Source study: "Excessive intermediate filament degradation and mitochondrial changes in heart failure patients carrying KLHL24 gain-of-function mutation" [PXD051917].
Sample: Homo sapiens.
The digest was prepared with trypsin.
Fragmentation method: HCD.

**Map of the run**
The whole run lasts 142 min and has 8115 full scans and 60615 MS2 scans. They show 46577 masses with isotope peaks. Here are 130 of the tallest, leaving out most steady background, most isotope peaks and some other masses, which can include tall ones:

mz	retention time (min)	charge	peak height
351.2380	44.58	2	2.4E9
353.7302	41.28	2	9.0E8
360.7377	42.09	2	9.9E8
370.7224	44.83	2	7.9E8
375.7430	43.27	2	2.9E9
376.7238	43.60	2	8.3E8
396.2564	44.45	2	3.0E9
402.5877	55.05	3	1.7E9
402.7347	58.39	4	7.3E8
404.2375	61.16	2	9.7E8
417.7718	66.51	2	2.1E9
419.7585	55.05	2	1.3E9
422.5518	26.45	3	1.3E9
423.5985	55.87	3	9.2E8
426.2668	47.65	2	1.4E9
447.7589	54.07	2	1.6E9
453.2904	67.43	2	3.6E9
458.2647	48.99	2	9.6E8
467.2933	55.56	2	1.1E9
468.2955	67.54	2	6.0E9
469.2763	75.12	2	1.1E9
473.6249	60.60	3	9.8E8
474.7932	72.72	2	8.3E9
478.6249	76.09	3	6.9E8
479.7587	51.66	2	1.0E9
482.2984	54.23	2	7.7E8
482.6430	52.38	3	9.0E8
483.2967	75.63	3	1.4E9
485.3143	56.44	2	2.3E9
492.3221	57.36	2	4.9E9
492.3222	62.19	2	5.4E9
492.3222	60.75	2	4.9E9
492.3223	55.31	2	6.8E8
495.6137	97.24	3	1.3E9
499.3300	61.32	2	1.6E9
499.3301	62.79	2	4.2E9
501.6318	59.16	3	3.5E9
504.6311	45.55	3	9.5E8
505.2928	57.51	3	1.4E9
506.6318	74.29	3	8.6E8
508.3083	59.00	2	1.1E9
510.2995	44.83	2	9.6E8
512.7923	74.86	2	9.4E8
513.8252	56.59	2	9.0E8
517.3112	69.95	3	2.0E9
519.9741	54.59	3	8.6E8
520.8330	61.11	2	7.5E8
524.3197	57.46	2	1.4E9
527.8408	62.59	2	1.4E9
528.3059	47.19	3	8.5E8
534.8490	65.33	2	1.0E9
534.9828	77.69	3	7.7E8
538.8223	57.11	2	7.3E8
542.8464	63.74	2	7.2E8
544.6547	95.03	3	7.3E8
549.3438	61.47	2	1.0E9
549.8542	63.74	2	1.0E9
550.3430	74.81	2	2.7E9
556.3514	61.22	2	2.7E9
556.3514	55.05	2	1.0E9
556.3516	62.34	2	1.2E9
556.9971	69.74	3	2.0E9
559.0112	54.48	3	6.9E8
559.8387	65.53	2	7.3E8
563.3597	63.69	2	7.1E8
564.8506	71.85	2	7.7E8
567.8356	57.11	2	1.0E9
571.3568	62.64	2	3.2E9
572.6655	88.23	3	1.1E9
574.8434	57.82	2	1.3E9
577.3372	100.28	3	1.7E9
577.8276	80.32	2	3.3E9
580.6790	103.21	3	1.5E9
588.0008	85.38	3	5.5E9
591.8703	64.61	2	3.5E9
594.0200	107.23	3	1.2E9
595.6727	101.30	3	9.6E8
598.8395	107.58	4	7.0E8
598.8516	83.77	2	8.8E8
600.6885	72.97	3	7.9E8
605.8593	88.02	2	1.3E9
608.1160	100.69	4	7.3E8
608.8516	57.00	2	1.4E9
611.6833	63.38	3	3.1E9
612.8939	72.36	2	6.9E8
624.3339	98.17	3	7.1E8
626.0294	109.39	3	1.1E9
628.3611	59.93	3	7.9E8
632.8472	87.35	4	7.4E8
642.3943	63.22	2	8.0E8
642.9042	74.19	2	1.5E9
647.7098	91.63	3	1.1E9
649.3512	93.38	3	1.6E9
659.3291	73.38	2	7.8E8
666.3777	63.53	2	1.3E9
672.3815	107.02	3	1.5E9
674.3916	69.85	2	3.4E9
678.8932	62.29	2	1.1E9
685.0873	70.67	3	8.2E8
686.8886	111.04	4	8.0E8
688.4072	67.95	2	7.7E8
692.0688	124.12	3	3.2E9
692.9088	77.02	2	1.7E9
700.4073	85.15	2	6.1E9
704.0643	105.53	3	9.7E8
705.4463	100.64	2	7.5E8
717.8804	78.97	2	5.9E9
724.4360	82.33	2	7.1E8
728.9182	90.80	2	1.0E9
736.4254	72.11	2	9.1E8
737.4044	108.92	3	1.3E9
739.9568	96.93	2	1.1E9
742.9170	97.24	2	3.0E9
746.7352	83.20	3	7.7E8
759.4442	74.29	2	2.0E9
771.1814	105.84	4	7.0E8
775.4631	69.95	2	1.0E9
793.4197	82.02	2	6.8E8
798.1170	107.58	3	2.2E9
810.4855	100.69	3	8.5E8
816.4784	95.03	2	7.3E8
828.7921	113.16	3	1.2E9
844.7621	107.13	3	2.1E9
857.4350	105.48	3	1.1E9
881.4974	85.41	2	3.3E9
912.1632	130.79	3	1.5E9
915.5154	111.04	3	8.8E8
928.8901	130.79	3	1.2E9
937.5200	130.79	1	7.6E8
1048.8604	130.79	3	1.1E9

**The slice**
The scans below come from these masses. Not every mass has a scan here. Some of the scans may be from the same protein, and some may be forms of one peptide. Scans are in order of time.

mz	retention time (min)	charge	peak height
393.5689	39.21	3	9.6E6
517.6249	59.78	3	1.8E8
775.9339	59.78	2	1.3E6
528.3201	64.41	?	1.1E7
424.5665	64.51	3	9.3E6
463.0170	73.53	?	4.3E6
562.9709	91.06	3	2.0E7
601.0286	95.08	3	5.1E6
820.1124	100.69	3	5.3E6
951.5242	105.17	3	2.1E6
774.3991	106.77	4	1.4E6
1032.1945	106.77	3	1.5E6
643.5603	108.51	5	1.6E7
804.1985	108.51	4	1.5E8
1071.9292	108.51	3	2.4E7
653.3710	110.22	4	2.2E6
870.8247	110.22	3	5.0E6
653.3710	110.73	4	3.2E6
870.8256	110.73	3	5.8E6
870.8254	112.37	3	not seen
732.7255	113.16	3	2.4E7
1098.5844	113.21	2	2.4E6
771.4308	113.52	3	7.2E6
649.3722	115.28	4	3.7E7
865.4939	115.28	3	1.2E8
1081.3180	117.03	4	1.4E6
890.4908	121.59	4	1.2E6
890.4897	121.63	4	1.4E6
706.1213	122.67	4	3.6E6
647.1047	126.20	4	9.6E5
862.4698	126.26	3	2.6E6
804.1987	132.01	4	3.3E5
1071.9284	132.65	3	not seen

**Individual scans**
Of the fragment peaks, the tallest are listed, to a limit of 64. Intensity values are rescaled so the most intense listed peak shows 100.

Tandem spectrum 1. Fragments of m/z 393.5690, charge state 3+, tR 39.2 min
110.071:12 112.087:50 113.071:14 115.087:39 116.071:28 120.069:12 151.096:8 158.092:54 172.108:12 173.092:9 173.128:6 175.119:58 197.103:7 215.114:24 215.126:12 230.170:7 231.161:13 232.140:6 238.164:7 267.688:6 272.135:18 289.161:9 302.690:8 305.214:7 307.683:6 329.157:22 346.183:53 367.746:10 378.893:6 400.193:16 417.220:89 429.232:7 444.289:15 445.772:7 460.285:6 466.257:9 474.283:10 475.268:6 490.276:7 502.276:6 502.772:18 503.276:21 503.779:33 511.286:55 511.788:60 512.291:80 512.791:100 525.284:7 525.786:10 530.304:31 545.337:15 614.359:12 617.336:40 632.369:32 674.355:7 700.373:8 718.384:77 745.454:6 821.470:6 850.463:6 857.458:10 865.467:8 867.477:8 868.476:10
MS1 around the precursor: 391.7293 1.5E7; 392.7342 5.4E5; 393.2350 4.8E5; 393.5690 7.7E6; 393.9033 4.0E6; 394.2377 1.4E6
First choice: (tmtpro)-RTSLAGGGR, near certain, 99%
From: Myosin-binding protein C, cardiac-type (MYBPC3, Q14896)
Explained peaks: y5 = 417.220; y8 = 718.384; y1 = 175.119; y1-NH3 = 158.092; y4 = 346.183; R-NH3 immonium = 112.087; y7 = 617.336; b3-NH3 = 632.369; y6 = 530.304; y2-NH3 = 215.114; y4-NH3 = 329.157; y3-NH3 = 272.135; y5-NH3 = 400.193; b2-NH3 = 545.337; b1 2+ = 231.161; b7 2+ = 474.283; y3 = 289.161; y8-H2O = 700.373; b6 2+ = 445.772; whole tag = 305.214; y2 = 232.140; b4-NH3 = 745.454

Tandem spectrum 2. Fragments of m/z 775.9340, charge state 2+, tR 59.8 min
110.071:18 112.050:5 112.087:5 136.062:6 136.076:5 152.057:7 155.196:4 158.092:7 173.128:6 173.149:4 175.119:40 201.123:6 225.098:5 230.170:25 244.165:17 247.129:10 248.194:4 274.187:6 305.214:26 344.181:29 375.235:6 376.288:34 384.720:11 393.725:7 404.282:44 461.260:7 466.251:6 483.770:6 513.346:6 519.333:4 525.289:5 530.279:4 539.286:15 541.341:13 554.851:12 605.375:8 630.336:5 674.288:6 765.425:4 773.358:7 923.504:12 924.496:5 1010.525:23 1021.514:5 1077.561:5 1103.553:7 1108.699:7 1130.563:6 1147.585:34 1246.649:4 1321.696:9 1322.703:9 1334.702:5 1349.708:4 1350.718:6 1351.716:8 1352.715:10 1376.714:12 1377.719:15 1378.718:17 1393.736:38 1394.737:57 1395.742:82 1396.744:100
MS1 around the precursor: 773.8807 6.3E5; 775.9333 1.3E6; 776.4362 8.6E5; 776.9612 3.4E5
First choice: (tmtpro)-VHSGTYQVTVR, near certain, 99%
From: Myosin-binding protein C, cardiac-type (MYBPC3, Q14896)
Explained peaks: b1 = 404.282; y1 = 175.119; y10 = 1147.585; a1 = 376.288; whole tag = 305.214; y9 = 1010.525; H immonium = 110.071; b7 2+ = 539.286; b2 = 541.341; b5-H2O 2+ = 384.720; b5 2+ = 393.725; y1-NH3 = 158.092; b6-H2O 2+ = 466.251; a2 = 513.346; y3 = 375.235; y10-NH3 = 1130.563; y2 = 274.187; Y immonium = 136.076; R-NH3 immonium = 112.087; b9-H2O 2+ = 630.336; b7 = 1077.561; y6 = 765.425; b7-H2O 2+ = 530.279

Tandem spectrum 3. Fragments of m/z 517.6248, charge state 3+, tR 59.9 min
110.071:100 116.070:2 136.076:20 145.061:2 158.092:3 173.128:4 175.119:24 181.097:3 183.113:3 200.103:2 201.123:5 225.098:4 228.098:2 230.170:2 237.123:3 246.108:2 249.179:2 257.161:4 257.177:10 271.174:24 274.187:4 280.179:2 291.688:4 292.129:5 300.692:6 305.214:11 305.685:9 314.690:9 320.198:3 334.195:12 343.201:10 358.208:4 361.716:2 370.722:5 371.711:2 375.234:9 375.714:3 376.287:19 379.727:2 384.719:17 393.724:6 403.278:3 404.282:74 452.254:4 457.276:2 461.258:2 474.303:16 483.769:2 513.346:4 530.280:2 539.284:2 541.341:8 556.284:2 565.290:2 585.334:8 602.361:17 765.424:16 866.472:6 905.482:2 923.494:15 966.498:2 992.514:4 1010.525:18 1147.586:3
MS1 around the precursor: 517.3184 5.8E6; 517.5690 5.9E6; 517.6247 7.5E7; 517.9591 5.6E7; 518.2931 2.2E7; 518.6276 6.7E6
Same neutral mass as scan 2, in a different charge state and at about the same time. Shared peaks include scan 2's b5 2+, b7 2+, y1, y2, y3, y6, y9 and y10.
First choice: (tmtpro)-VHSGTYQVTVR, near certain, 99%
From: Myosin-binding protein C, cardiac-type (MYBPC3, Q14896)
Explained peaks: H immonium = 110.071; b1 = 404.282; b2 2+ = 271.174; y1 = 175.119; Y immonium = 136.076; a1 = 376.287; y9 = 1010.525; y5 = 602.361; b5-H2O 2+ = 384.719; y4 = 474.303; y6 = 765.424; y8 = 923.494; b4-H2O 2+ = 334.195; whole tag = 305.214; b4 2+ = 343.201; b3 2+ = 314.690; b3-H2O 2+ = 305.685; y3 = 375.234; b2 = 541.341; y5-NH3 = 585.334; y7 = 866.472; b5 2+ = 393.724; internal YQ = 292.129; internal VT = 201.123; internal VT-CO = 173.128; a2 = 513.346; y2-NH3 = 257.161; internal HS = 225.098; y2 = 274.187; y3-NH3 = 358.208; y9-H2O = 992.514; y1-NH3 = 158.092; y10 = 1147.586; internal VT-H2O = 183.113; y10-H2O 2+ = 565.290; internal SGT = 246.108; b7 2+ = 539.284; internal SGT-H2O = 228.098; internal SG = 145.061; y8-H2O = 905.482; y4-NH3 = 457.276; b7-H2O 2+ = 530.280

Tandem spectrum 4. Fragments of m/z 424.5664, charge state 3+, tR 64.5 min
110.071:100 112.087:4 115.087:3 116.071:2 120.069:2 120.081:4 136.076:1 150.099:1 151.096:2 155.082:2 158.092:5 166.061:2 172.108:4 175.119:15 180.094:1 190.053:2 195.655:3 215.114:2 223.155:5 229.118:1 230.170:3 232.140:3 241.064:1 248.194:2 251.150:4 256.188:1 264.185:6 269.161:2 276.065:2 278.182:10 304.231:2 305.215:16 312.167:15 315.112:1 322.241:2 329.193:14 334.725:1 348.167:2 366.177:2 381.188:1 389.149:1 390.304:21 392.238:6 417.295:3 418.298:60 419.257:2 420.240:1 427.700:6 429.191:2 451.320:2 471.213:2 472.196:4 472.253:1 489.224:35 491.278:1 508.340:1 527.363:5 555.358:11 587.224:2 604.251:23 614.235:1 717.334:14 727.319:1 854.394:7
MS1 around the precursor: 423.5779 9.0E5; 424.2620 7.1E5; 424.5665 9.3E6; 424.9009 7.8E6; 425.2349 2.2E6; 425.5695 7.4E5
First choice: (tmtpro)-IHLDC(cam)PGR, near certain, 99%
From: Myosin-binding protein C, cardiac-type (MYBPC3, Q14896)
Explained peaks: H immonium = 110.071; b1 = 418.298; y4 = 489.224; y5 = 604.251; a1 = 390.304; whole tag = 305.215; y3-NH3 = 312.167; y1 = 175.119; y3 = 329.193; y6 = 717.334; b2 = 555.358; b2 2+ = 278.182; y7 = 854.394; y7 2+ = 427.700; b4 2+ = 392.238; y1-NH3 = 158.092; internal HL-CO = 223.155; a2 = 527.363; R-NH3 immonium = 112.087; y4-NH3 = 472.196; internal HL = 251.150; y2 = 232.140; internal PG = 155.082; y5-NH3 = 587.224; y2-NH3 = 215.114; y4-H2O = 471.213; internal DC(cam) = 276.065; internal HLD = 366.177; internal C(cam)PG = 315.112; b5 2+ = 472.253; internal LDC(cam) = 389.149; b3 2+ = 334.725; internal LD = 229.118

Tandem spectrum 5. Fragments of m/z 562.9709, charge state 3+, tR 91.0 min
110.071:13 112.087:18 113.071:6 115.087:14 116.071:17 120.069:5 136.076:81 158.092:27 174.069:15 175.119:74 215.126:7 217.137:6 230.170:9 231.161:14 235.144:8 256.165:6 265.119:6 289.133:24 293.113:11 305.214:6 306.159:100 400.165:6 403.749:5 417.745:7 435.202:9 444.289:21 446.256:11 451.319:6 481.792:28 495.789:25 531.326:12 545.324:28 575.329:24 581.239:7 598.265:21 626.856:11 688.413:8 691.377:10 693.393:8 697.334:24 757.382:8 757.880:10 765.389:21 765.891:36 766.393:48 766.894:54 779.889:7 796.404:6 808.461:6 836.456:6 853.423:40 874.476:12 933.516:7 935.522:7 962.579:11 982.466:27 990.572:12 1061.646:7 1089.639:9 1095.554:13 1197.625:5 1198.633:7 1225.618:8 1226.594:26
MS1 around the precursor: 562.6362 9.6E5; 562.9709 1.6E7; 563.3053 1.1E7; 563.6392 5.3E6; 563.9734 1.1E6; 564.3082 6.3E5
First choice: (tmtpro)-RMIEGVVYEMR, near certain, 99%
From: Myosin-binding protein C, cardiac-type (MYBPC3, Q14896)
Explained peaks: y2 = 306.159; Y immonium = 136.076; y1 = 175.119; y7 = 853.423; b7 2+ = 545.324; y1-NH3 = 158.092; y8 = 982.466; y10 = 1226.594; b6 2+ = 495.789; b2-NH3 = 575.329; y2-NH3 = 289.133; y5 = 697.334; y4 = 598.265; R-NH3 immonium = 112.087; b1 2+ = 231.161; y9 = 1095.554; b5-NH3 = 874.476; b6 = 990.572; internal YE = 293.113; a6 = 962.579; b8 2+ = 626.856; b5 2+ = 446.256; b9 2+ = 691.377; y3 = 435.202; b7 = 1089.639; b3-NH3 = 688.413; b4 2+ = 417.745; y4-NH3 = 581.239; a7 = 1061.646; whole tag = 305.214; internal GVV = 256.165; y6 = 796.404; internal YE-CO = 265.119

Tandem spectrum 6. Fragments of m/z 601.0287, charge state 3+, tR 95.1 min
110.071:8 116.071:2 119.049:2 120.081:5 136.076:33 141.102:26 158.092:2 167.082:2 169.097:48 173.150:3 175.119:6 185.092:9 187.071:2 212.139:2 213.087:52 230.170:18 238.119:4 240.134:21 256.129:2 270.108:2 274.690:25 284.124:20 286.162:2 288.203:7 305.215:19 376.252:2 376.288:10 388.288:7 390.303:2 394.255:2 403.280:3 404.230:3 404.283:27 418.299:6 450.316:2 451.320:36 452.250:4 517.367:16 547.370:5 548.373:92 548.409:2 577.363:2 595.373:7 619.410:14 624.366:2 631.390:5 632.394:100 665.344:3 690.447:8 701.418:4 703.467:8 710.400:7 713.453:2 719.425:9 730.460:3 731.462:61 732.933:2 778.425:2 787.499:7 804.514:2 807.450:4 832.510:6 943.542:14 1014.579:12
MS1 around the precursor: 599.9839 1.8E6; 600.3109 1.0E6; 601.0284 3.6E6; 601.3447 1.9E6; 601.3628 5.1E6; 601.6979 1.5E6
First choice: (tmtpro)-VIDVPDAPAAPK(tmtpro), near certain, 99%
From: Myosin-binding protein C, cardiac-type (MYBPC3, Q14896)
Explained peaks: b3 = 632.394; y2 = 548.373; b4 = 731.462; internal PD = 213.087; internal AP = 169.097; y1 = 451.320; b1 = 404.283; internal AP-CO = 141.102; y2 2+ = 274.690; internal APA = 240.134; internal PDA = 284.124; whole tag = 305.215; b2 = 517.367; y3 = 619.410; b6 = 943.542; b7 = 1014.579; a1 = 376.288; internal PD-CO = 185.092; y4 = 690.447; a4 = 703.467; y5 = 787.499; internal DA = 187.071; b4-H2O = 713.453; y5 2+ = 394.255

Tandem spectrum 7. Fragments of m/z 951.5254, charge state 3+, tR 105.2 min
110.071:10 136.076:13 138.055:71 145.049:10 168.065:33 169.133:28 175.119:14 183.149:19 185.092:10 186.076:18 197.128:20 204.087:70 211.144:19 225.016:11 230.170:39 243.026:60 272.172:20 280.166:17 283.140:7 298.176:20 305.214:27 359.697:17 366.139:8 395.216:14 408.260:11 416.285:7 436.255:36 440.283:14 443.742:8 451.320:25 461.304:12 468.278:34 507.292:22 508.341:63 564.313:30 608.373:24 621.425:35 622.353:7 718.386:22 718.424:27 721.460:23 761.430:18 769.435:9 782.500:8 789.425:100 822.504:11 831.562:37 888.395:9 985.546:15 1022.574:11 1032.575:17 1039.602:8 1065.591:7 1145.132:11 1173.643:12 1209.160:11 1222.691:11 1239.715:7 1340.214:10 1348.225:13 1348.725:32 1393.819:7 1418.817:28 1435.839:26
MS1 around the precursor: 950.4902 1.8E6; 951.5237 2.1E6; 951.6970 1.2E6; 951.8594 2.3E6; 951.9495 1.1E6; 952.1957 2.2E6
First choice: (tmtpro)-MAGPGAPVTTTEPVTVQEILQRPR, near certain, 99%
From: Myosin-binding protein C, cardiac-type (MYBPC3, Q14896)
Explained peaks: b6 = 789.425; b1 = 436.255; b3 = 564.313; y12-NH3 = 1418.817; whole tag = 305.214; y12 2+ = 718.424; y12 = 1435.839; b5 = 718.386; b2 = 507.292; internal PVT = 298.176; y2 = 272.172; a6 = 761.430; y18 2+ = 1032.575; internal PVT-H2O = 280.166; b8 = 985.546; y1 = 175.119; y22 2+ = 1173.643; y23 2+ = 1209.160; y21 2+ = 1145.132; y8-NH3 = 1022.574; a1 = 408.260; y10-NH3 = 1222.691; y8 = 1039.602; y6 = 782.500; internal AGPG = 283.140; y10 = 1239.715

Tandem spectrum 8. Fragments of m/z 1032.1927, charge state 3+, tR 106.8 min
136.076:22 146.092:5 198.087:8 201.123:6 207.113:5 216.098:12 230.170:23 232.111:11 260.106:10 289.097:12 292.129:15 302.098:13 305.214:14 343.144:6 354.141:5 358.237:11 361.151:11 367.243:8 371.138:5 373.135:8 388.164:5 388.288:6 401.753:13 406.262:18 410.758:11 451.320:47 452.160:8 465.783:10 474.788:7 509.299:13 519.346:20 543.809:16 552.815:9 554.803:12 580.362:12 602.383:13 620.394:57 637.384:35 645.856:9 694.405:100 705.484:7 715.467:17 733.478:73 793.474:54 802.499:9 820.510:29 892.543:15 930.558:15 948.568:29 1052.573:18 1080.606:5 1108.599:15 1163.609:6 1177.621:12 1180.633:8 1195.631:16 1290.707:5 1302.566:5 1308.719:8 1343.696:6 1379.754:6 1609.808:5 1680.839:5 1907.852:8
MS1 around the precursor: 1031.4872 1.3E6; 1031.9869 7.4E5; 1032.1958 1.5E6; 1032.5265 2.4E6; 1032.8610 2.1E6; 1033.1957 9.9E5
First choice: (tmtpro)-TLTISQC(cam)SLADDAAYQC(cam)VVGGEK(tmtpro), near certain, 99%
From: Myosin-binding protein C, cardiac-type (MYBPC3, Q14896)
Explained peaks: y4 = 694.405; b4 = 733.478; b3 = 620.394; y5 = 793.474; y1 = 451.320; y3 = 637.384; b5 = 820.510; b6 = 948.568; Y immonium = 136.076; b2 = 519.346; b1 = 406.262; y7 = 1052.573; b4-H2O = 715.467; b8 = 1195.631; b7 = 1108.599; y6 = 892.543; b6-H2O = 930.558; internal YQ = 292.129; whole tag = 305.214; b3-H2O = 602.383; internal ADD = 302.098; b8-H2O = 1177.621; internal SQ = 216.098; internal QC(cam) = 289.097; y2 = 580.362; internal C(cam)V-CO = 232.111; internal C(cam)SL = 361.151; internal C(cam)V = 260.106; b5-H2O = 802.499; internal YQC(cam) = 452.160; b9 = 1308.719; internal ADDA = 373.135; y8 = 1180.633; internal SQ-H2O = 198.087; a4 = 705.484; internal C(cam)SL-H2O = 343.144; y8-NH3 = 1163.609; b10 = 1379.754; y9 = 1343.696; internal IS = 201.123; internal QC(cam)V = 388.164; a7 = 1080.606; b12 = 1609.808; b9-H2O = 1290.707; b13 = 1680.839

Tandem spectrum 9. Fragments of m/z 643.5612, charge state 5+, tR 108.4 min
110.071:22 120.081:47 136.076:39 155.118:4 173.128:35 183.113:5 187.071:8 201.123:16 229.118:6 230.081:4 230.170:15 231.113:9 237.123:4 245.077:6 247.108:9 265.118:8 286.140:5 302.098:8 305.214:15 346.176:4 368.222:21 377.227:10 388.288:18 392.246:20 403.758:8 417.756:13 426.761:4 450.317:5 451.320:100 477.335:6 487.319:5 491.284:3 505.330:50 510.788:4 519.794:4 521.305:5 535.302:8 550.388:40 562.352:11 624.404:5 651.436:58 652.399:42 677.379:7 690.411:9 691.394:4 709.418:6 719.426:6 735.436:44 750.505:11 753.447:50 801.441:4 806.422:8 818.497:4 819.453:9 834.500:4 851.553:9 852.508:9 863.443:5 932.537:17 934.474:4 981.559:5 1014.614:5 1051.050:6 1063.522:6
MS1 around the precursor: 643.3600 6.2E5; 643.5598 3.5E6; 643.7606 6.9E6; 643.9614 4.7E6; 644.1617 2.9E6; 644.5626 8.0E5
First choice: (tmtpro)-SIFTVEGAEK(tmtpro)EDEGVYTVTVK(tmtpro), near certain, 99%
From: Myosin-binding protein C, cardiac-type (MYBPC3, Q14896)
Explained peaks: y1 = 451.320; y3 = 651.436; b4 = 753.447; b2 = 505.330; F immonium = 120.081; b4-H2O = 735.436; b3 = 652.399; y2 = 550.388; Y immonium = 136.076; internal TV-CO = 173.128; b1 = 392.246; internal TV = 201.123; whole tag = 305.214; y4 = 750.505; internal EK(tmtpro) = 562.352; internal YT-H2O = 247.108; b5 = 852.508; y5 = 851.553; internal GAEK(tmtpro) = 690.411; internal DEG = 302.098; internal EK(tmtpro)ED = 806.422; internal EG = 187.071; internal YT = 265.118; internal K(tmtpro)ED = 677.379; internal VE = 229.118; internal ED = 245.077; a2 = 477.335; b14 2+ = 1051.050; b6 = 981.559; b2-H2O = 487.319; a3 = 624.404; internal TV-H2O = 183.113; internal VEG = 286.140; y6 = 1014.614; b5-H2O = 834.500; internal YT-CO = 237.123; internal EK(tmtpro)E = 691.394

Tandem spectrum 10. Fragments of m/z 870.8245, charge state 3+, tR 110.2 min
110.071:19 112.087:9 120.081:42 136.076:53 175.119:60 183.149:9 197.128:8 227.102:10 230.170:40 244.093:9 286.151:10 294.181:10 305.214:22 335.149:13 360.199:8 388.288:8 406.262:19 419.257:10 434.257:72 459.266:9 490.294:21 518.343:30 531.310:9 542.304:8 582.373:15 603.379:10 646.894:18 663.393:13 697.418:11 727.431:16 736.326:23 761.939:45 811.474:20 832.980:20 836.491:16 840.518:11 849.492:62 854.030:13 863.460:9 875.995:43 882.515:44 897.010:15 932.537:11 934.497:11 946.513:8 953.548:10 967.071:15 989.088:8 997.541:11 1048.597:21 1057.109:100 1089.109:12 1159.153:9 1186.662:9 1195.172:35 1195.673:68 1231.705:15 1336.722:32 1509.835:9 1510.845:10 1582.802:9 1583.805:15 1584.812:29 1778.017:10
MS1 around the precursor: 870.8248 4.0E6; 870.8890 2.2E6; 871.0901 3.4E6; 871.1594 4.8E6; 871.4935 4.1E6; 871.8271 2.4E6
First choice: (tmtpro)-EPPVLITRPLEDQLVM(ox)VGQR, near certain, 99%
From: Myosin-binding protein C, cardiac-type (MYBPC3, Q14896)
Explained peaks: y19-CH4SO 2+ = 1057.109; b1 = 434.257; parent-CH4SO 3+ = 849.492; y1 = 175.119; y8-CH4SO = 882.515; y12-CH4SO = 1336.722; whole tag = 305.214; b12 2+ = 832.980; a1 = 406.262; b4 = 727.431; b13 2+ = 897.010; y19 2+ = 1089.109; b5 = 840.518; y9-CH4SO = 997.541; y2-NH3 = 286.151; internal PPV = 294.181; b14 2+ = 953.548; y4 = 459.266; R-NH3 immonium = 112.087; b2 = 531.310; y3 = 360.199; y5-CH4SO = 542.304; y8 = 946.513

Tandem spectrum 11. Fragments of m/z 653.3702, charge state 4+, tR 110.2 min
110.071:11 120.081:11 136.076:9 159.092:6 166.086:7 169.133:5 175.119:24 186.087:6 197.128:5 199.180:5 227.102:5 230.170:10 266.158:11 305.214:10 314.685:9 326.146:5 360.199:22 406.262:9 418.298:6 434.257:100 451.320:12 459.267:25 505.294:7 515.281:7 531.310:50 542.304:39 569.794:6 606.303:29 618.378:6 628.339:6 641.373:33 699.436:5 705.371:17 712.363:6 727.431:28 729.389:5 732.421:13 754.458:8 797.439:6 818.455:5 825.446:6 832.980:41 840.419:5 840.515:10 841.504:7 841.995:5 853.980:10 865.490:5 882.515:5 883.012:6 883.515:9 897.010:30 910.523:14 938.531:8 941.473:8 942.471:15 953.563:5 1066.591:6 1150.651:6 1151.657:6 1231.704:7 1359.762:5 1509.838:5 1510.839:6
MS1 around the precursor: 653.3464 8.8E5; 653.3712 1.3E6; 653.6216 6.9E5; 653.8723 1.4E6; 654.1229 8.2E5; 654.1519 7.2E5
Same neutral mass as scan 10, in a different charge state and at about the same time. Shared peaks include scan 10's b2, b4, b5, b12 2+, b13 2+, y1, y3 and y4.
First choice: (tmtpro)-EPPVLITRPLEDQLVM(ox)VGQR, near certain, 99%
From: Myosin-binding protein C, cardiac-type (MYBPC3, Q14896)
Explained peaks: b1 = 434.257; b2 = 531.310; b12 2+ = 832.980; y5-CH4SO = 542.304; y6-CH4SO = 641.373; b13 2+ = 897.010; y5 = 606.303; b4 = 727.431; y4 = 459.267; y1 = 175.119; y3 = 360.199; y6 = 705.371; whole tag = 305.214; b5 = 840.515; a1 = 406.262; y7-CH4SO = 754.458; internal GQ = 186.087; a4 = 699.436; y7 = 818.455; internal PV = 197.128; internal PV-CO = 169.133; y8-CH4SO = 882.515

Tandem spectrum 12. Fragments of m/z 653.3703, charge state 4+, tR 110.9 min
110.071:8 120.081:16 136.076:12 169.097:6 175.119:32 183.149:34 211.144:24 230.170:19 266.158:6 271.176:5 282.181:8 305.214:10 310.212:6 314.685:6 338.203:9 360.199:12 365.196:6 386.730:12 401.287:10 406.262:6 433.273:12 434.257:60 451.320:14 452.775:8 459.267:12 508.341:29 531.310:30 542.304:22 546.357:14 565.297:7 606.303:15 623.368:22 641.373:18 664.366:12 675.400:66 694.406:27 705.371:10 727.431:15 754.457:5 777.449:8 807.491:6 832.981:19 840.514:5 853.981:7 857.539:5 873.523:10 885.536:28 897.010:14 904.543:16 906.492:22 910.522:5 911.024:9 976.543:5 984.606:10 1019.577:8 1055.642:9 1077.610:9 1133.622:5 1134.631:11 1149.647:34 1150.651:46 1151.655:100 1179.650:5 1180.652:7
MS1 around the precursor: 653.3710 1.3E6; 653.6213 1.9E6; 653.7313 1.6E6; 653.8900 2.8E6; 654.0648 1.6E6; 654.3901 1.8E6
Same precursor as scan 11. The peaks in common include that scan's b5, b12 2+, b13 2+, y1, y3, y4, y5 and y6.
First choice: (tmtpro)-EPPVLITRPLEDQLVM(ox)VGQR, near certain, 99%
From: Myosin-binding protein C, cardiac-type (MYBPC3, Q14896)
Explained peaks: b1 = 434.257; y1 = 175.119; b2 = 531.310; y5-CH4SO = 542.304; b12 2+ = 832.981; y6-CH4SO = 641.373; y5 = 606.303; b4 = 727.431; b13 2+ = 897.010; y4 = 459.267; y3 = 360.199; whole tag = 305.214; y6 = 705.371; a1 = 406.262; internal PVL = 310.212; y7-CH4SO = 754.457; b5 = 840.514

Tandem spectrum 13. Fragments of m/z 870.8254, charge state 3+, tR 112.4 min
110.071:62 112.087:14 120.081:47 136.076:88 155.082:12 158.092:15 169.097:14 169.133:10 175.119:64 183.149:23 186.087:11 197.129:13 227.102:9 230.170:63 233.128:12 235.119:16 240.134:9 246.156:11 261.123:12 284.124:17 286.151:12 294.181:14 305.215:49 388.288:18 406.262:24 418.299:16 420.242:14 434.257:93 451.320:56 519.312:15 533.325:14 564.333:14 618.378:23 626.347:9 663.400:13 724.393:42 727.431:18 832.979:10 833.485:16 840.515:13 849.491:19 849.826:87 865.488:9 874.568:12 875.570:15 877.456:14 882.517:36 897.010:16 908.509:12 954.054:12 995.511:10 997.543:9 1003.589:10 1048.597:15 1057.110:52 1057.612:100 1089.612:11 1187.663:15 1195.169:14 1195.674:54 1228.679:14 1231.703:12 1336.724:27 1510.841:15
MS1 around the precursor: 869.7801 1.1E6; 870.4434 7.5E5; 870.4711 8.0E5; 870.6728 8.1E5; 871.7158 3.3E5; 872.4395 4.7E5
The same neutral mass as scan 12, in a different charge state. The peaks in common include that scan's b1, b4, b5, b12 2+, b13 2+ and y1.
First choice: (tmtpro)-EPPVLITRPLEDQLVM(ox)VGQR, very likely, 90%
From: Myosin-binding protein C, cardiac-type (MYBPC3, Q14896)
Explained peaks: b1 = 434.257; y1 = 175.119; whole tag = 305.215; y8-CH4SO = 882.517; y12-CH4SO = 1336.724; a1 = 406.262; parent-CH4SO 3+ = 849.491; b4 = 727.431; b13 2+ = 897.010; b12 2+ isotope = 833.485; y1-NH3 = 158.092; R-NH3 immonium = 112.087; b5 = 840.515; y2-NH3 = 286.151; b12 2+ = 832.979; y9-CH4SO = 997.543

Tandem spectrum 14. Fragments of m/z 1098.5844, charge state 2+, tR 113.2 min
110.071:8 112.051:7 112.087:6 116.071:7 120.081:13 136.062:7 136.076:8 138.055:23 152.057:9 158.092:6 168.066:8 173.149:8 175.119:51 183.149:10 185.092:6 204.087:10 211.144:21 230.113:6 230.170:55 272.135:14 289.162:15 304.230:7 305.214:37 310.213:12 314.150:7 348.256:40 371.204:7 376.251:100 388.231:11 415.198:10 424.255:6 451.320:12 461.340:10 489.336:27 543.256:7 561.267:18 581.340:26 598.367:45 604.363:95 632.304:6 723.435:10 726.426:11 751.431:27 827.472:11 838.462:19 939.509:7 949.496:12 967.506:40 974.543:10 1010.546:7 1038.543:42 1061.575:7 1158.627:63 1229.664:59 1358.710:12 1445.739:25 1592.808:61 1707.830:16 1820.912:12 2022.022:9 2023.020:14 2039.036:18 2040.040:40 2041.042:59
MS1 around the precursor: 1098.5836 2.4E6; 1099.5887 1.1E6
First choice: (tmtpro)-ALDFSEAPSFTQPLVNR, near certain, 99%
From: Myosin-binding protein C, cardiac-type (MYBPC3, Q14896)
Explained peaks: b1 = 376.251; b3 = 604.363; y10 = 1158.627; y14 = 1592.808; y11 = 1229.664; y1 = 175.119; y5 = 598.367; b7 = 1038.543; b6 = 967.506; a1 = 348.256; whole tag = 305.214; b4 = 751.431; b2 = 489.336; y5-NH3 = 581.340; y13 = 1445.739; internal PL = 211.144; b5 = 838.462; internal PSFTQ = 561.267; y15 = 1707.830; y2 = 289.162; y2-NH3 = 272.135; F immonium = 120.081; y12 = 1358.710; internal PLV = 310.213; y16 = 1820.912; b6-H2O = 949.496; y7 = 827.472; y6 = 726.426; y3 = 388.231; a2 = 461.340; a4 = 723.435; y8 = 974.543; internal PL-CO = 183.149; y3-NH3 = 371.204; a6 = 939.509; y9 = 1061.575; a7 = 1010.546; internal TQ = 230.113; internal PLVN = 424.255; R-NH3 immonium = 112.087; internal PS = 185.092; y1-NH3 = 158.092

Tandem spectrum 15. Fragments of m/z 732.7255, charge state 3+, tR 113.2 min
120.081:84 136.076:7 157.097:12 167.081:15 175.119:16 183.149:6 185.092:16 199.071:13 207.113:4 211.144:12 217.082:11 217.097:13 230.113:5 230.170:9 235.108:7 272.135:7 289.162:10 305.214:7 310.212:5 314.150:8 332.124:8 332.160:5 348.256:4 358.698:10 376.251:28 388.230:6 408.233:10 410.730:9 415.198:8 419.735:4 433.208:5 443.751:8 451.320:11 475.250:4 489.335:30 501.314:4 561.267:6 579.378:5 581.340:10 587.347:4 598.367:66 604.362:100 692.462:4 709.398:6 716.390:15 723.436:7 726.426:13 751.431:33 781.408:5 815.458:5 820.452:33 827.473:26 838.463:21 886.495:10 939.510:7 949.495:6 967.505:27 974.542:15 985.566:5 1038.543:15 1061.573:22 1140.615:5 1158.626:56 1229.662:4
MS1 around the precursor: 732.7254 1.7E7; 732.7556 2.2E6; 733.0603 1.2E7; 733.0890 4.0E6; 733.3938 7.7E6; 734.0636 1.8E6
The same neutral mass as scan 14, at another charge and at about the same time. Recurring here: that scan's y3, y5, y6, y7, y8, y9, y10 and y11.
First choice: (tmtpro)-ALDFSEAPSFTQPLVNR, near certain, 99%
From: Myosin-binding protein C, cardiac-type (MYBPC3, Q14896)
Explained peaks: b3 = 604.362; F immonium = 120.081; y5 = 598.367; y10 = 1158.626; b4 = 751.431; b5-H2O = 820.452; b2 = 489.335; b1 = 376.251; b6 = 967.505; y7 = 827.473; y9 = 1061.573; b5 = 838.463; y1 = 175.119; internal PS = 185.092; y8 = 974.542; internal PS-H2O = 167.081; b7 = 1038.543; y6 = 726.426; internal SE-H2O = 199.071; internal FS-H2O = 217.097; internal PL = 211.144; internal PS-CO = 157.097; internal SE = 217.082; y5-NH3 = 581.340; y2 = 289.162; internal PSF-H2O = 314.150; y2-NH3 = 272.135; a6 = 939.510; a4 = 723.436; internal FS = 235.108; whole tag = 305.214; y3 = 388.230; b6-H2O = 949.495; internal PL-CO = 183.149; y6-NH3 = 709.398; internal PSFTQ = 561.267; internal PSF = 332.160; internal PLV = 310.212; y10-H2O = 1140.615; internal TQ = 230.113; internal PSFT = 433.208; a1 = 348.256; y11 = 1229.662; y4 = 501.314; internal FS-CO = 207.113
Further peaks fit a co-eluting peptide: (tmtpro)-GPQEVAVYVQELQK(tmtpro) [z=3] - y1 = 451.320; y2 = 579.378; b3 = 587.347; y3 = 692.462; b4 = 716.390; b5 = 815.458; b6 = 886.495; b7 = 985.566

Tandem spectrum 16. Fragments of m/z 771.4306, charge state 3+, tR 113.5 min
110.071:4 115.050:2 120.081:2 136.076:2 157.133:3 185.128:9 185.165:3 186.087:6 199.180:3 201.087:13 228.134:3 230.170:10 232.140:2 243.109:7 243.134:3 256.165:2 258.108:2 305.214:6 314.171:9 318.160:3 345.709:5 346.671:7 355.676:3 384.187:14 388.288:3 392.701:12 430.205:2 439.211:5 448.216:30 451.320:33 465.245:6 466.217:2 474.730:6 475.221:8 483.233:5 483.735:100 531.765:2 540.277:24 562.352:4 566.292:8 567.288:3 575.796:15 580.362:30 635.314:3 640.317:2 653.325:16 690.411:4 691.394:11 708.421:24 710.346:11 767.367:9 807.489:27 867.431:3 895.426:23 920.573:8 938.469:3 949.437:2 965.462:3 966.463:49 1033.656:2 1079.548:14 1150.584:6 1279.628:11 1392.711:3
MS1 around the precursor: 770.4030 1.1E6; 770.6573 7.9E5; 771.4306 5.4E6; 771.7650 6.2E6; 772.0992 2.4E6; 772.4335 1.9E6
First choice: (tmtpro)-C(cam)TSGGQALAELIVQEK(tmtpro), near certain, 99%
From: Myosin-binding protein C, cardiac-type (MYBPC3, Q14896)
Explained peaks: b7 = 966.463; y1 = 451.320; y2 = 580.362; y4 = 807.489; y3 = 708.421; b6 = 895.426; b3 = 653.325; b8 = 1079.548; internal AE = 201.087; y3-NH3 = 691.394; b10 = 1279.628; b4 = 710.346; b5 = 767.367; internal AL = 185.128; internal LAE = 314.171; y5 = 920.573; b2 = 566.292; internal GGQ = 243.109; b1 = 465.245; internal GQ = 186.087; whole tag = 305.214; b9 = 1150.584; y3-H2O 2+ = 345.709; y2-H2O = 562.352; y3-H2O = 690.411; internal EL = 243.134; internal VQ = 228.134; b3-H2O = 635.314; internal AL-CO = 157.133; a6 = 867.431; b11 = 1392.711; a7 = 938.469; internal QE = 258.108; internal GG = 115.050; internal ALA = 256.165; y6 = 1033.656; b7-NH3 = 949.437

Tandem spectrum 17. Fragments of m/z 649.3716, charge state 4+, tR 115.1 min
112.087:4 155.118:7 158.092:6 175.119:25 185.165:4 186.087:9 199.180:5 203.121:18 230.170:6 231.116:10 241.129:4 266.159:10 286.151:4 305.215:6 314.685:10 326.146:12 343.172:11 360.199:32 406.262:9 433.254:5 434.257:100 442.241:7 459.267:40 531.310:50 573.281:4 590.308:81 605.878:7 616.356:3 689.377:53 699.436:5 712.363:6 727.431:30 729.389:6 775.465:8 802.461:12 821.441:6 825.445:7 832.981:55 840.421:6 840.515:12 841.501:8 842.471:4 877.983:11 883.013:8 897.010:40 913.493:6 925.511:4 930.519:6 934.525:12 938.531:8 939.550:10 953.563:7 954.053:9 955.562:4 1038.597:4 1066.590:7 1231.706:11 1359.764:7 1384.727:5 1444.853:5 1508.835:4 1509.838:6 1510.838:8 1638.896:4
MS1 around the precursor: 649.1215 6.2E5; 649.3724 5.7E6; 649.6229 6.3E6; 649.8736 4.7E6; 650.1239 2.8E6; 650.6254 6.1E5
Compared with scan 10, the neutral mass is about 15.99 Da lighter. The peaks in common include scan 10's b2, b4, b5, b12 2+, b13 2+, y1, y3 and y4. Shifted by that mass: that scan's y8 to 930.519.
First choice: (tmtpro)-EPPVLITRPLEDQLVMVGQR, near certain, 99%
From: Myosin-binding protein C, cardiac-type (MYBPC3, Q14896)
Explained peaks: b1 = 434.257; y5 = 590.308; b12 2+ = 832.981; y6 = 689.377; b2 = 531.310; y4 = 459.267; b13 2+ = 897.010; y3 = 360.199; b4 = 727.431; y1 = 175.119; internal VM-CO = 203.121; y7 = 802.461; y16 2+ = 934.525; b5 = 840.515; y15 2+ = 877.983; y3-NH3 = 343.172; internal VM = 231.116; internal GQ = 186.087; a1 = 406.262; b11 2+ = 775.465; b8 2+ = 605.878; y4-NH3 = 442.241; whole tag = 305.215; y14 2+ = 821.441; y8 = 930.519; y1-NH3 = 158.092; y8-NH3 = 913.493; y12 = 1384.727; a4 = 699.436; y5-NH3 = 573.281; y2-NH3 = 286.151; y16-H2O 2+ = 925.511; R-NH3 immonium = 112.087

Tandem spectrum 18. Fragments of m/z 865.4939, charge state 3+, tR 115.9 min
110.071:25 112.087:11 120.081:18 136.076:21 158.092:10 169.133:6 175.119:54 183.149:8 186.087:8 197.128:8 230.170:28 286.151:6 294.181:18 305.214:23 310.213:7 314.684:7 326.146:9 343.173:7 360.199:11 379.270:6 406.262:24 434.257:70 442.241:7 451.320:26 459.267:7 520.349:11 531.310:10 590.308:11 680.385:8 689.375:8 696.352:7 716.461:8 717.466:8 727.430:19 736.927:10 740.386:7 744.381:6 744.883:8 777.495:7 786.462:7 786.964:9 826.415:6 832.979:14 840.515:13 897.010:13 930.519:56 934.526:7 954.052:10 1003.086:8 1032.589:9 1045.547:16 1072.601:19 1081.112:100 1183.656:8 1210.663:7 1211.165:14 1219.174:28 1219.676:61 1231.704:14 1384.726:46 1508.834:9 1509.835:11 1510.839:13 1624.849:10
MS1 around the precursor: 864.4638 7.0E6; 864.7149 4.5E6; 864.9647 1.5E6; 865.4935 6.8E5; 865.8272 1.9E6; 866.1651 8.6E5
Same neutral mass as scan 17, at another charge. Recurring here: scan 17's y1, y3, y4, y5, y6, y8, y12 and y16 2+.
First choice: (tmtpro)-EPPVLITRPLEDQLVMVGQR, near certain, 99%
From: Myosin-binding protein C, cardiac-type (MYBPC3, Q14896)
Explained peaks: y19 2+ = 1081.112; b1 = 434.257; y8 = 930.519; y1 = 175.119; y12 = 1384.726; a1 = 406.262; whole tag = 305.214; y19-NH3 2+ = 1072.601; b4 = 727.430; internal PPV = 294.181; y9 = 1045.547; b12 2+ = 832.979; b13 2+ = 897.010; b5 = 840.515; R-NH3 immonium = 112.087; y5 = 590.308; internal PPVLI = 520.349; y3 = 360.199; y1-NH3 = 158.092; y14-NH3 = 1624.849; b2 = 531.310; y18 2+ = 1032.589; b15 2+ = 1003.086; internal PV = 197.128; internal GQ = 186.087; y6 = 689.375; internal PVL = 310.213; y3-NH3 = 343.173; y4-NH3 = 442.241; y4 = 459.267; internal PLEDQL = 696.352; y16 2+ = 934.526; y2-NH3 = 286.151; internal PV-CO = 169.133

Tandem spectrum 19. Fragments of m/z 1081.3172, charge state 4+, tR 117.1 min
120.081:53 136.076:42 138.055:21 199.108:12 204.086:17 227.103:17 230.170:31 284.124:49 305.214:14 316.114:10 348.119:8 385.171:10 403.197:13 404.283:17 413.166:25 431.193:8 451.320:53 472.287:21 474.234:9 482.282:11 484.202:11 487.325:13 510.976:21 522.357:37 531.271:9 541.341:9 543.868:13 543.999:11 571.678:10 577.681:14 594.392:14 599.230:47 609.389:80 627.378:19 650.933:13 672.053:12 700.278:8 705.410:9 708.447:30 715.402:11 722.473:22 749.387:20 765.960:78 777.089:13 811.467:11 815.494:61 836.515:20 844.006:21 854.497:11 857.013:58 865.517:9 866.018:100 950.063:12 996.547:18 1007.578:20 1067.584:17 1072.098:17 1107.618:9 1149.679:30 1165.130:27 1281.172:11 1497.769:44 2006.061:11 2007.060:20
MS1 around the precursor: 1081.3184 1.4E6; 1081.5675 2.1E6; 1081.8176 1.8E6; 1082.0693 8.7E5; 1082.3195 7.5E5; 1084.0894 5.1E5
First choice: (tmtpro)-VHK(tmtpro)LTIDDVTPADEADYSFVPEGFAC(cam)NLSAK(tmtpro), near certain, 99%
From: Myosin-binding protein C, cardiac-type (MYBPC3, Q14896)
Explained peaks: b10 2+ = 866.018; y3 = 609.389; b8 2+ = 765.960; b9 2+ = 815.494; b10-H2O 2+ = 857.013; y1 = 451.320; F immonium = 120.081; internal PAD = 284.124; internal PADEAD = 599.230; y11 = 1497.769; Y immonium = 136.076; y2 = 522.357; b7 2+ = 708.447; b16 2+ = 1165.130; internal PADE = 413.166; y4 = 722.473; b8 3+ = 510.976; y11 2+ = 749.387; y5 = 836.515; b13 2+ = 1007.578; y6 = 996.547; b1 = 404.283; y7 = 1067.584; b14 2+ = 1072.098; internal PE = 227.103; whole tag = 305.214; b10 3+ = 577.681; b5 2+ = 594.392; b6 2+ = 650.933; b4 2+ = 543.868; b3 2+ = 487.325; b16 3+ = 777.089; internal TP = 199.108; b12 2+ = 950.063; b13 3+ = 672.053; b9 3+ = 543.999; internal PADEA = 484.202; b18-H2O 2+ = 1281.172; internal ADE = 316.114; internal TPAD = 385.171; b15 2+ = 1107.618; b2 = 541.341; internal PEGF = 431.193

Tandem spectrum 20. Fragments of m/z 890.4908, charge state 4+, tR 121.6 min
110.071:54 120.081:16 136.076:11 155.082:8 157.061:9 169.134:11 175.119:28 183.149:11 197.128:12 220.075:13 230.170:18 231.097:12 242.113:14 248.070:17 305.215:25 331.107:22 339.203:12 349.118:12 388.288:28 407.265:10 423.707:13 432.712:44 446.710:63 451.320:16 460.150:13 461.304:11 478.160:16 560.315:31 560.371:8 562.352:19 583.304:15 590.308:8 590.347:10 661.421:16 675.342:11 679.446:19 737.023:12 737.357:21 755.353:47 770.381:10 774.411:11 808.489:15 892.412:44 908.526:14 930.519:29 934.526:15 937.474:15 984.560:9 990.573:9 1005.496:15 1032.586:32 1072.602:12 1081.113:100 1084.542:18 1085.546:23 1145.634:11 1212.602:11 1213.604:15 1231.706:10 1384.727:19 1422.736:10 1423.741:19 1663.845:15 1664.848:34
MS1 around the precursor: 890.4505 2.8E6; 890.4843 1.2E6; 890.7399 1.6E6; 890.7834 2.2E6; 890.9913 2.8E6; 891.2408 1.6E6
Against scan 18, this peptide measures about 964.47 Da heavier. Shared peaks include that scan's y1, y5, y8, y12, y16 2+, y18 2+ and y19 2+.
First choice: C(cam)STELFVK(tmtpro)EPPVLITRPLEDQLVMVGQR, very likely, 90%
From: Myosin-binding protein C, cardiac-type (MYBPC3, Q14896)
Explained peaks: y19 2+ = 1081.113; y18 2+ = 1032.586; y8 = 930.519; y1 = 175.119; whole tag = 305.215; b3-H2O = 331.107; y12 = 1384.727; internal FVK(tmtpro) = 679.446; b2 = 248.070; b4 = 478.160; F immonium = 120.081; internal VK(tmtpro)E = 661.421; y16 2+ = 934.526; internal FVK(tmtpro)E = 808.489; a2 = 220.075; b4-H2O = 460.150; y19-NH3 2+ = 1072.602; b3 = 349.118; y20 2+ = 1145.634; internal PPVL = 407.265; y5 = 590.308

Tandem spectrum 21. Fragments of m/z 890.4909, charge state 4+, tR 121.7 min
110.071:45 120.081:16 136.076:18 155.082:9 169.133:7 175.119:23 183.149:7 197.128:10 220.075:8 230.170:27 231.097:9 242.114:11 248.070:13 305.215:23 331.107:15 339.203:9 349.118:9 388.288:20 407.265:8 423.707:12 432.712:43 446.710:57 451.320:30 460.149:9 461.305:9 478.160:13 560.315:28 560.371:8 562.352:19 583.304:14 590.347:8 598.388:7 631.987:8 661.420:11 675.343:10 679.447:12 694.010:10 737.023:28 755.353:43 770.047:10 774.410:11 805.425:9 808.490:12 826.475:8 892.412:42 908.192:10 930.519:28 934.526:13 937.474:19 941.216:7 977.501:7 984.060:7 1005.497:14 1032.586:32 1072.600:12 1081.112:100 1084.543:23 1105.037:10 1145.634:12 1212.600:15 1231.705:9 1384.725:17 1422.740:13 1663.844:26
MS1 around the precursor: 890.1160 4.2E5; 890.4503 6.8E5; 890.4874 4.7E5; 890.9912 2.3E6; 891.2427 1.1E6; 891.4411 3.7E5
Same precursor as scan 20 and at about the same time. Recurring here: that scan's b4, y1, y8, y12, y16 2+, y18 2+, y19 2+ and y20 2+.
First choice: C(cam)STELFVK(tmtpro)EPPVLITRPLEDQLVMVGQR, very likely, 90%
From: Myosin-binding protein C, cardiac-type (MYBPC3, Q14896)
Explained peaks: y19 2+ = 1081.112; y18 2+ = 1032.586; y8 = 930.519; y1 = 175.119; whole tag = 305.215; y12 = 1384.725; F immonium = 120.081; b3-H2O = 331.107; y16 2+ = 934.526; b2 = 248.070; b4 = 478.160; y20 2+ = 1145.634; internal FVK(tmtpro)E = 808.490; y19-NH3 2+ = 1072.600; internal FVK(tmtpro) = 679.447; internal VK(tmtpro)E = 661.420; y21 3+ = 908.192; b4-H2O = 460.149; b3 = 349.118; a2 = 220.075; internal PPVL = 407.265; y22 3+ = 941.216; y17 2+ = 984.060

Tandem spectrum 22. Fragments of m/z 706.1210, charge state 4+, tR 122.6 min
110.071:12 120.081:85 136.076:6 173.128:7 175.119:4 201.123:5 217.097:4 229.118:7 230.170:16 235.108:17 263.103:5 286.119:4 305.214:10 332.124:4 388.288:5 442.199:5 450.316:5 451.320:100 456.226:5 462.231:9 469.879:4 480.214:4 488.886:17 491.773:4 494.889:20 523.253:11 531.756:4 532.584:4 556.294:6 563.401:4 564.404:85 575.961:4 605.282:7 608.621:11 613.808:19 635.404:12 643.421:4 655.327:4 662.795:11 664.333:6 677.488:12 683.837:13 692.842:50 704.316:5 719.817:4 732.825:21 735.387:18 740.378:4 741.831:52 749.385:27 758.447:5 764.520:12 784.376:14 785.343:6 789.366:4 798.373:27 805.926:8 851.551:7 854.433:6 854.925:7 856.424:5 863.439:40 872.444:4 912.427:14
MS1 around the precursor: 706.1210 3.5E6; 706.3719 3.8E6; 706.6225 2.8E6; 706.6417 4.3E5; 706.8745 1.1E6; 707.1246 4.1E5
First choice: (tmtpro)-RIS(ph)DSHEDTGILDFSSLLK(tmtpro), toss-up, 55%; (tmtpro)-RISDS(ph)HEDTGILDFSSLLK(tmtpro), toss-up, 40%
From: Myosin-binding protein C, cardiac-type (MYBPC3, Q14896)
Explained peaks (best match): y1 = 451.320; F immonium = 120.081; y2 = 564.404; b10 2+ = 741.831; b10-H3PO4 2+ = 692.842; b13-H3PO4 2+ = 863.439; b11-H3PO4 2+ = 749.385; b11 2+ = 798.373; b10-H2O 2+ = 732.825; b10 3+ = 494.889; b8-H3PO4 2+ = 613.808; internal FS = 235.108; b13 2+ = 912.427; H immonium = 110.071; y3 = 677.488; y4 = 764.520; b8 2+ = 662.795; b13 3+ = 608.621; whole tag = 305.214; b12-H3PO4 2+ = 805.926; b7 2+ = 605.282; internal LD = 229.118; internal SL-CO = 173.128; y5 = 851.551; b7-H3PO4 2+ = 556.294; b9-H3PO4 2+ = 664.333; b4-H3PO4 = 758.447; internal SL = 201.123; b4 = 856.424; b9-H2O 2+ = 704.316; internal DF = 263.103; b8 3+ = 442.199; b11 3+ = 532.584; b6-H2O 2+ = 531.756; b11-H2O 2+ = 789.366; b6-H3PO4 2+ = 491.773; internal FS-H2O = 217.097; b3-H3PO4 = 643.421

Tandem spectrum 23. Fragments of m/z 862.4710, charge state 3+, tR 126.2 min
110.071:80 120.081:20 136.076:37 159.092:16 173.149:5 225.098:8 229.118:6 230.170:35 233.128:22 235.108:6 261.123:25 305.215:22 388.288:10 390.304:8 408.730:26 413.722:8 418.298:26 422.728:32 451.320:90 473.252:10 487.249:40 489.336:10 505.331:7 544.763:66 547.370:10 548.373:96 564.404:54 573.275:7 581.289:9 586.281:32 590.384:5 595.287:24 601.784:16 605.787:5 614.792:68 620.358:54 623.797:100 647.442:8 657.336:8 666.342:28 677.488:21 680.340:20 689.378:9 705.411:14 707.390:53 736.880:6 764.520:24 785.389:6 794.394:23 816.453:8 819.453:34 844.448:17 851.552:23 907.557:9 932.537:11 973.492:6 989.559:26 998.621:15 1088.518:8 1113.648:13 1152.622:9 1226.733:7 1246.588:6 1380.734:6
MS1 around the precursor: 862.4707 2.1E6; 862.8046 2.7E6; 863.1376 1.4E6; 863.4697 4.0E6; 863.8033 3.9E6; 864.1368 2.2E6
First choice: (tmtpro)-ISDSHEDTGILDFSSLLK(tmtpro), near certain, 99%
From: Myosin-binding protein C, cardiac-type (MYBPC3, Q14896)
Explained peaks: b9 2+ = 623.797; y1 = 451.320; H immonium = 110.071; b9-H2O 2+ = 614.792; b7 2+ = 544.763; b3 = 620.358; y2 = 564.404; b4 = 707.390; b6 2+ = 487.249; b5 2+ = 422.728; b8-H2O 2+ = 586.281; b1 = 418.298; y4 = 764.520; b8 2+ = 595.287; y5 = 851.552; b12 2+ = 794.394; whole tag = 305.215; y3 = 677.488; b10 2+ = 680.340; F immonium = 120.081; b5 = 844.448; y6 = 998.621; y7 = 1113.648; b4-H2O = 689.378; b7 = 1088.518; a5 = 816.453; internal SH = 225.098; a1 = 390.304; b5-H2O 2+ = 413.722; y8 = 1226.733; b2 = 505.331; b6 = 973.492; internal LD = 229.118; b9 = 1246.588; b12-H2O 2+ = 785.389; internal FS = 235.108; b11 2+ = 736.880

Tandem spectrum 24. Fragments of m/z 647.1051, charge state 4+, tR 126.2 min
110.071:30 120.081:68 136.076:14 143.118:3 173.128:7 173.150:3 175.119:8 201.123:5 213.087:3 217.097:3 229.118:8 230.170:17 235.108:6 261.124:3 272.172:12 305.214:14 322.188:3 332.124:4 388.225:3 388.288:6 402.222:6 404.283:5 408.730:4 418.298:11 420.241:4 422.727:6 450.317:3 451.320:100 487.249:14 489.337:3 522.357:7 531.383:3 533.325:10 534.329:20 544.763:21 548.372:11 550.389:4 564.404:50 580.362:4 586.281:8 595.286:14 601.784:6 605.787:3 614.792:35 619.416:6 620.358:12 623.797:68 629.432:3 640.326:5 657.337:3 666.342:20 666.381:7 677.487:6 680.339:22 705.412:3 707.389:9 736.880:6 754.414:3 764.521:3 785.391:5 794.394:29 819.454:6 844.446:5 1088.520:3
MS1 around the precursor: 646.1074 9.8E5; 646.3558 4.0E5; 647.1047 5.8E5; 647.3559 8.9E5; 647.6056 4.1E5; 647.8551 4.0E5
The same neutral mass as scan 23, at another charge and at about the same time. The peaks in common include scan 23's b9 2+, b10 2+, b11 2+, b12 2+, y1, y2, y3 and y4.
First choice: (tmtpro)-ISDSHEDTGILDFSSLLK(tmtpro), near certain, 99%
From: Myosin-binding protein C, cardiac-type (MYBPC3, Q14896)
Explained peaks: y1 = 451.320; F immonium = 120.081; b9 2+ = 623.797; y2 = 564.404; b9-H2O 2+ = 614.792; H immonium = 110.071; b12 2+ = 794.394; b10 2+ = 680.339; b7 2+ = 544.763; b8 2+ = 595.286; whole tag = 305.214; b6 2+ = 487.249; b3 = 620.358; b1 = 418.298; b4 = 707.389; b8-H2O 2+ = 586.281; internal LD = 229.118; internal SL-CO = 173.128; b5 2+ = 422.727; internal FS = 235.108; y3 = 677.487; b11 2+ = 736.880; b5 = 844.446; internal SL = 201.123; b12-H2O 2+ = 785.391; b7 = 1088.520; y4 = 764.521; internal FS-H2O = 217.097

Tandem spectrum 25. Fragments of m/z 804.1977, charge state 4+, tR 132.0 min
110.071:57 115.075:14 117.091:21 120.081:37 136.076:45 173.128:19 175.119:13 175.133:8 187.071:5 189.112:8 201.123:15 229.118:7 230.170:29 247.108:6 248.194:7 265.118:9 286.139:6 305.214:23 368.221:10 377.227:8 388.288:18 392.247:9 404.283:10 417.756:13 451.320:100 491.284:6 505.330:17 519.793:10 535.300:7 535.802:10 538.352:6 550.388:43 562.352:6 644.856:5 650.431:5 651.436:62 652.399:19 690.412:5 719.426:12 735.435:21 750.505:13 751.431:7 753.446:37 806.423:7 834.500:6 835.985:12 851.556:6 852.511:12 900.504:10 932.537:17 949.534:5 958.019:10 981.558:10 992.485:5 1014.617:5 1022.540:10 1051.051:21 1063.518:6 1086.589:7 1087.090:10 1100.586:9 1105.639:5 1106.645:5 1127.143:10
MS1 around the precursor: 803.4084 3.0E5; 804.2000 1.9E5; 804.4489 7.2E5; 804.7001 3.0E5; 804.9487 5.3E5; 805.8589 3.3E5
Same neutral mass as scan 9, in a different charge state, but 24 min later. Shared peaks include scan 9's b6, b14 2+, y1, y2, y3, y4, y5 and y6.
First choice: (tmtpro)-SIFTVEGAEK(tmtpro)EDEGVYTVTVK(tmtpro), near certain, 99%
From: Myosin-binding protein C, cardiac-type (MYBPC3, Q14896)
Explained peaks: y1 = 451.320; y3 = 651.436; Y immonium = 136.076; y2 = 550.388; F immonium = 120.081; b4 = 753.446; whole tag = 305.214; b4-H2O = 735.435; b14 2+ = 1051.051; internal TV-CO = 173.128; b3 = 652.399; b2 = 505.330; internal TV = 201.123; y4 = 750.505; b10 2+ = 835.985; b5 = 852.511; b12 2+ = 958.019; b13 2+ = 1022.540; b11 2+ = 900.504; b6 = 981.558; b1 = 392.247; b15 2+ = 1100.586; internal YT = 265.118; internal EK(tmtpro)ED = 806.423; internal VE = 229.118; internal YT-H2O = 247.108; y5 = 851.556; b5-H2O = 834.500; internal EK(tmtpro) = 562.352; internal VEG = 286.139; y6 = 1014.617; internal GAEK(tmtpro) = 690.412; internal EG = 187.071

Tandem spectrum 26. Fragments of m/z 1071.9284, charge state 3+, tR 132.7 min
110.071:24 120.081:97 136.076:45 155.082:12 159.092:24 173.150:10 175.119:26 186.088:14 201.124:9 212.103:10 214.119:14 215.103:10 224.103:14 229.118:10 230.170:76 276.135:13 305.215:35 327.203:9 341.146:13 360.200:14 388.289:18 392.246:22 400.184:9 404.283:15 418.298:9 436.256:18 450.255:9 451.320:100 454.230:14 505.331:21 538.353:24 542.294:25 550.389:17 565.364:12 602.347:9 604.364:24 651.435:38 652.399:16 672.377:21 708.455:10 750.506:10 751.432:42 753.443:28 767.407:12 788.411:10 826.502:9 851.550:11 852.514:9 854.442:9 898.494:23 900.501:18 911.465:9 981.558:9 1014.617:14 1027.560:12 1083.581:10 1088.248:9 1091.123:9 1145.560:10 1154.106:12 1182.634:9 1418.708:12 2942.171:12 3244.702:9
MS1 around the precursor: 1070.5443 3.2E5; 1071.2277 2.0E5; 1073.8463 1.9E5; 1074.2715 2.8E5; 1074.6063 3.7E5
The same neutral mass as scan 25, in a different charge state. Recurring here: that scan's b6, b11 2+, y1, y2, y3, y4, y5 and y6.
First choice: (tmtpro)-SIFTVEGAEK(tmtpro)EDEGVYTVTVK(tmtpro), near certain, 99%
From: Myosin-binding protein C, cardiac-type (MYBPC3, Q14896)
Explained peaks: y1 = 451.320; F immonium = 120.081; Y immonium = 136.076; y3 = 651.435; whole tag = 305.215; b4 = 753.443; b1 = 392.246; b2 = 505.331; b11 2+ = 900.501; y2 = 550.389; b3 = 652.399; y6 = 1014.617; y5 = 851.550; y4 = 750.506; b6 = 981.558; b5 = 852.514

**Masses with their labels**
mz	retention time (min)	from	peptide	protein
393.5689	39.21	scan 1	(tmtpro)-RTSLAGGGR	MYBPC3
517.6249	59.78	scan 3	(tmtpro)-VHSGTYQVTVR	MYBPC3
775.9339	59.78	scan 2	(tmtpro)-VHSGTYQVTVR	MYBPC3
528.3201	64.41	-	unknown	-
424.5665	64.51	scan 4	(tmtpro)-IHLDC(cam)PGR	MYBPC3
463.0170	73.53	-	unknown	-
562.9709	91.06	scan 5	(tmtpro)-RMIEGVVYEMR	MYBPC3
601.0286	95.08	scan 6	(tmtpro)-VIDVPDAPAAPK(tmtpro)	MYBPC3
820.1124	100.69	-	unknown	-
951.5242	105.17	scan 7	(tmtpro)-MAGPGAPVTTTEPVTVQEILQRPR	MYBPC3
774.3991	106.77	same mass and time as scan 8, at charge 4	(tmtpro)-TLTISQC(cam)SLADDAAYQC(cam)VVGGEK(tmtpro)	MYBPC3
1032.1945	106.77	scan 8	(tmtpro)-TLTISQC(cam)SLADDAAYQC(cam)VVGGEK(tmtpro)	MYBPC3
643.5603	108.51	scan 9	(tmtpro)-SIFTVEGAEK(tmtpro)EDEGVYTVTVK(tmtpro)	MYBPC3
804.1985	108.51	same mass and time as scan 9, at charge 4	(tmtpro)-SIFTVEGAEK(tmtpro)EDEGVYTVTVK(tmtpro)	MYBPC3
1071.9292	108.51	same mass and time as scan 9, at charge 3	(tmtpro)-SIFTVEGAEK(tmtpro)EDEGVYTVTVK(tmtpro)	MYBPC3
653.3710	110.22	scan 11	(tmtpro)-EPPVLITRPLEDQLVM(ox)VGQR	MYBPC3
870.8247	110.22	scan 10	(tmtpro)-EPPVLITRPLEDQLVM(ox)VGQR	MYBPC3
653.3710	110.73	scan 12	(tmtpro)-EPPVLITRPLEDQLVM(ox)VGQR	MYBPC3
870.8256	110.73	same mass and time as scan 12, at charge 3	(tmtpro)-EPPVLITRPLEDQLVM(ox)VGQR	MYBPC3
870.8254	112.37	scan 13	(tmtpro)-EPPVLITRPLEDQLVM(ox)VGQR	MYBPC3
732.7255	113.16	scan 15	(tmtpro)-ALDFSEAPSFTQPLVNR	MYBPC3
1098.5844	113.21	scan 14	(tmtpro)-ALDFSEAPSFTQPLVNR	MYBPC3
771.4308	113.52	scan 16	(tmtpro)-C(cam)TSGGQALAELIVQEK(tmtpro)	MYBPC3
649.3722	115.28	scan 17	(tmtpro)-EPPVLITRPLEDQLVMVGQR	MYBPC3
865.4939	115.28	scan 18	(tmtpro)-EPPVLITRPLEDQLVMVGQR	MYBPC3
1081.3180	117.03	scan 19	(tmtpro)-VHK(tmtpro)LTIDDVTPADEADYSFVPEGFAC(cam)NLSAK(tmtpro)	MYBPC3
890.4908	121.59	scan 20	C(cam)STELFVK(tmtpro)EPPVLITRPLEDQLVMVGQR	MYBPC3
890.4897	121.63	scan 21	C(cam)STELFVK(tmtpro)EPPVLITRPLEDQLVMVGQR	MYBPC3
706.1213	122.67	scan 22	(tmtpro)-RIS(ph)DSHEDTGILDFSSLLK(tmtpro) (site uncertain)	MYBPC3
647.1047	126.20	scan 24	(tmtpro)-ISDSHEDTGILDFSSLLK(tmtpro)	MYBPC3
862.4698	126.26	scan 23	(tmtpro)-ISDSHEDTGILDFSSLLK(tmtpro)	MYBPC3
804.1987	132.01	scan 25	(tmtpro)-SIFTVEGAEK(tmtpro)EDEGVYTVTVK(tmtpro)	MYBPC3
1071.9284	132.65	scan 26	(tmtpro)-SIFTVEGAEK(tmtpro)EDEGVYTVTVK(tmtpro)	MYBPC3

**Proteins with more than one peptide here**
- Scans 1, 2, 3, 4, 5, 6, 7, 8, 9, 10, 11, 12, 13, 14, 15, 16, 17, 18, 19, 20, 21, 22, 23, 24, 25 and 26: 15 peptides of Myosin-binding protein C, cardiac-type (MYBPC3, Q14896). These scans cover residues 273-300, 420-470, 528-543, 598-628, 647-654, 734-754, 768-779, 835-845, 949-972, 1038-1048 and 1174-1190 of its 1274 residues.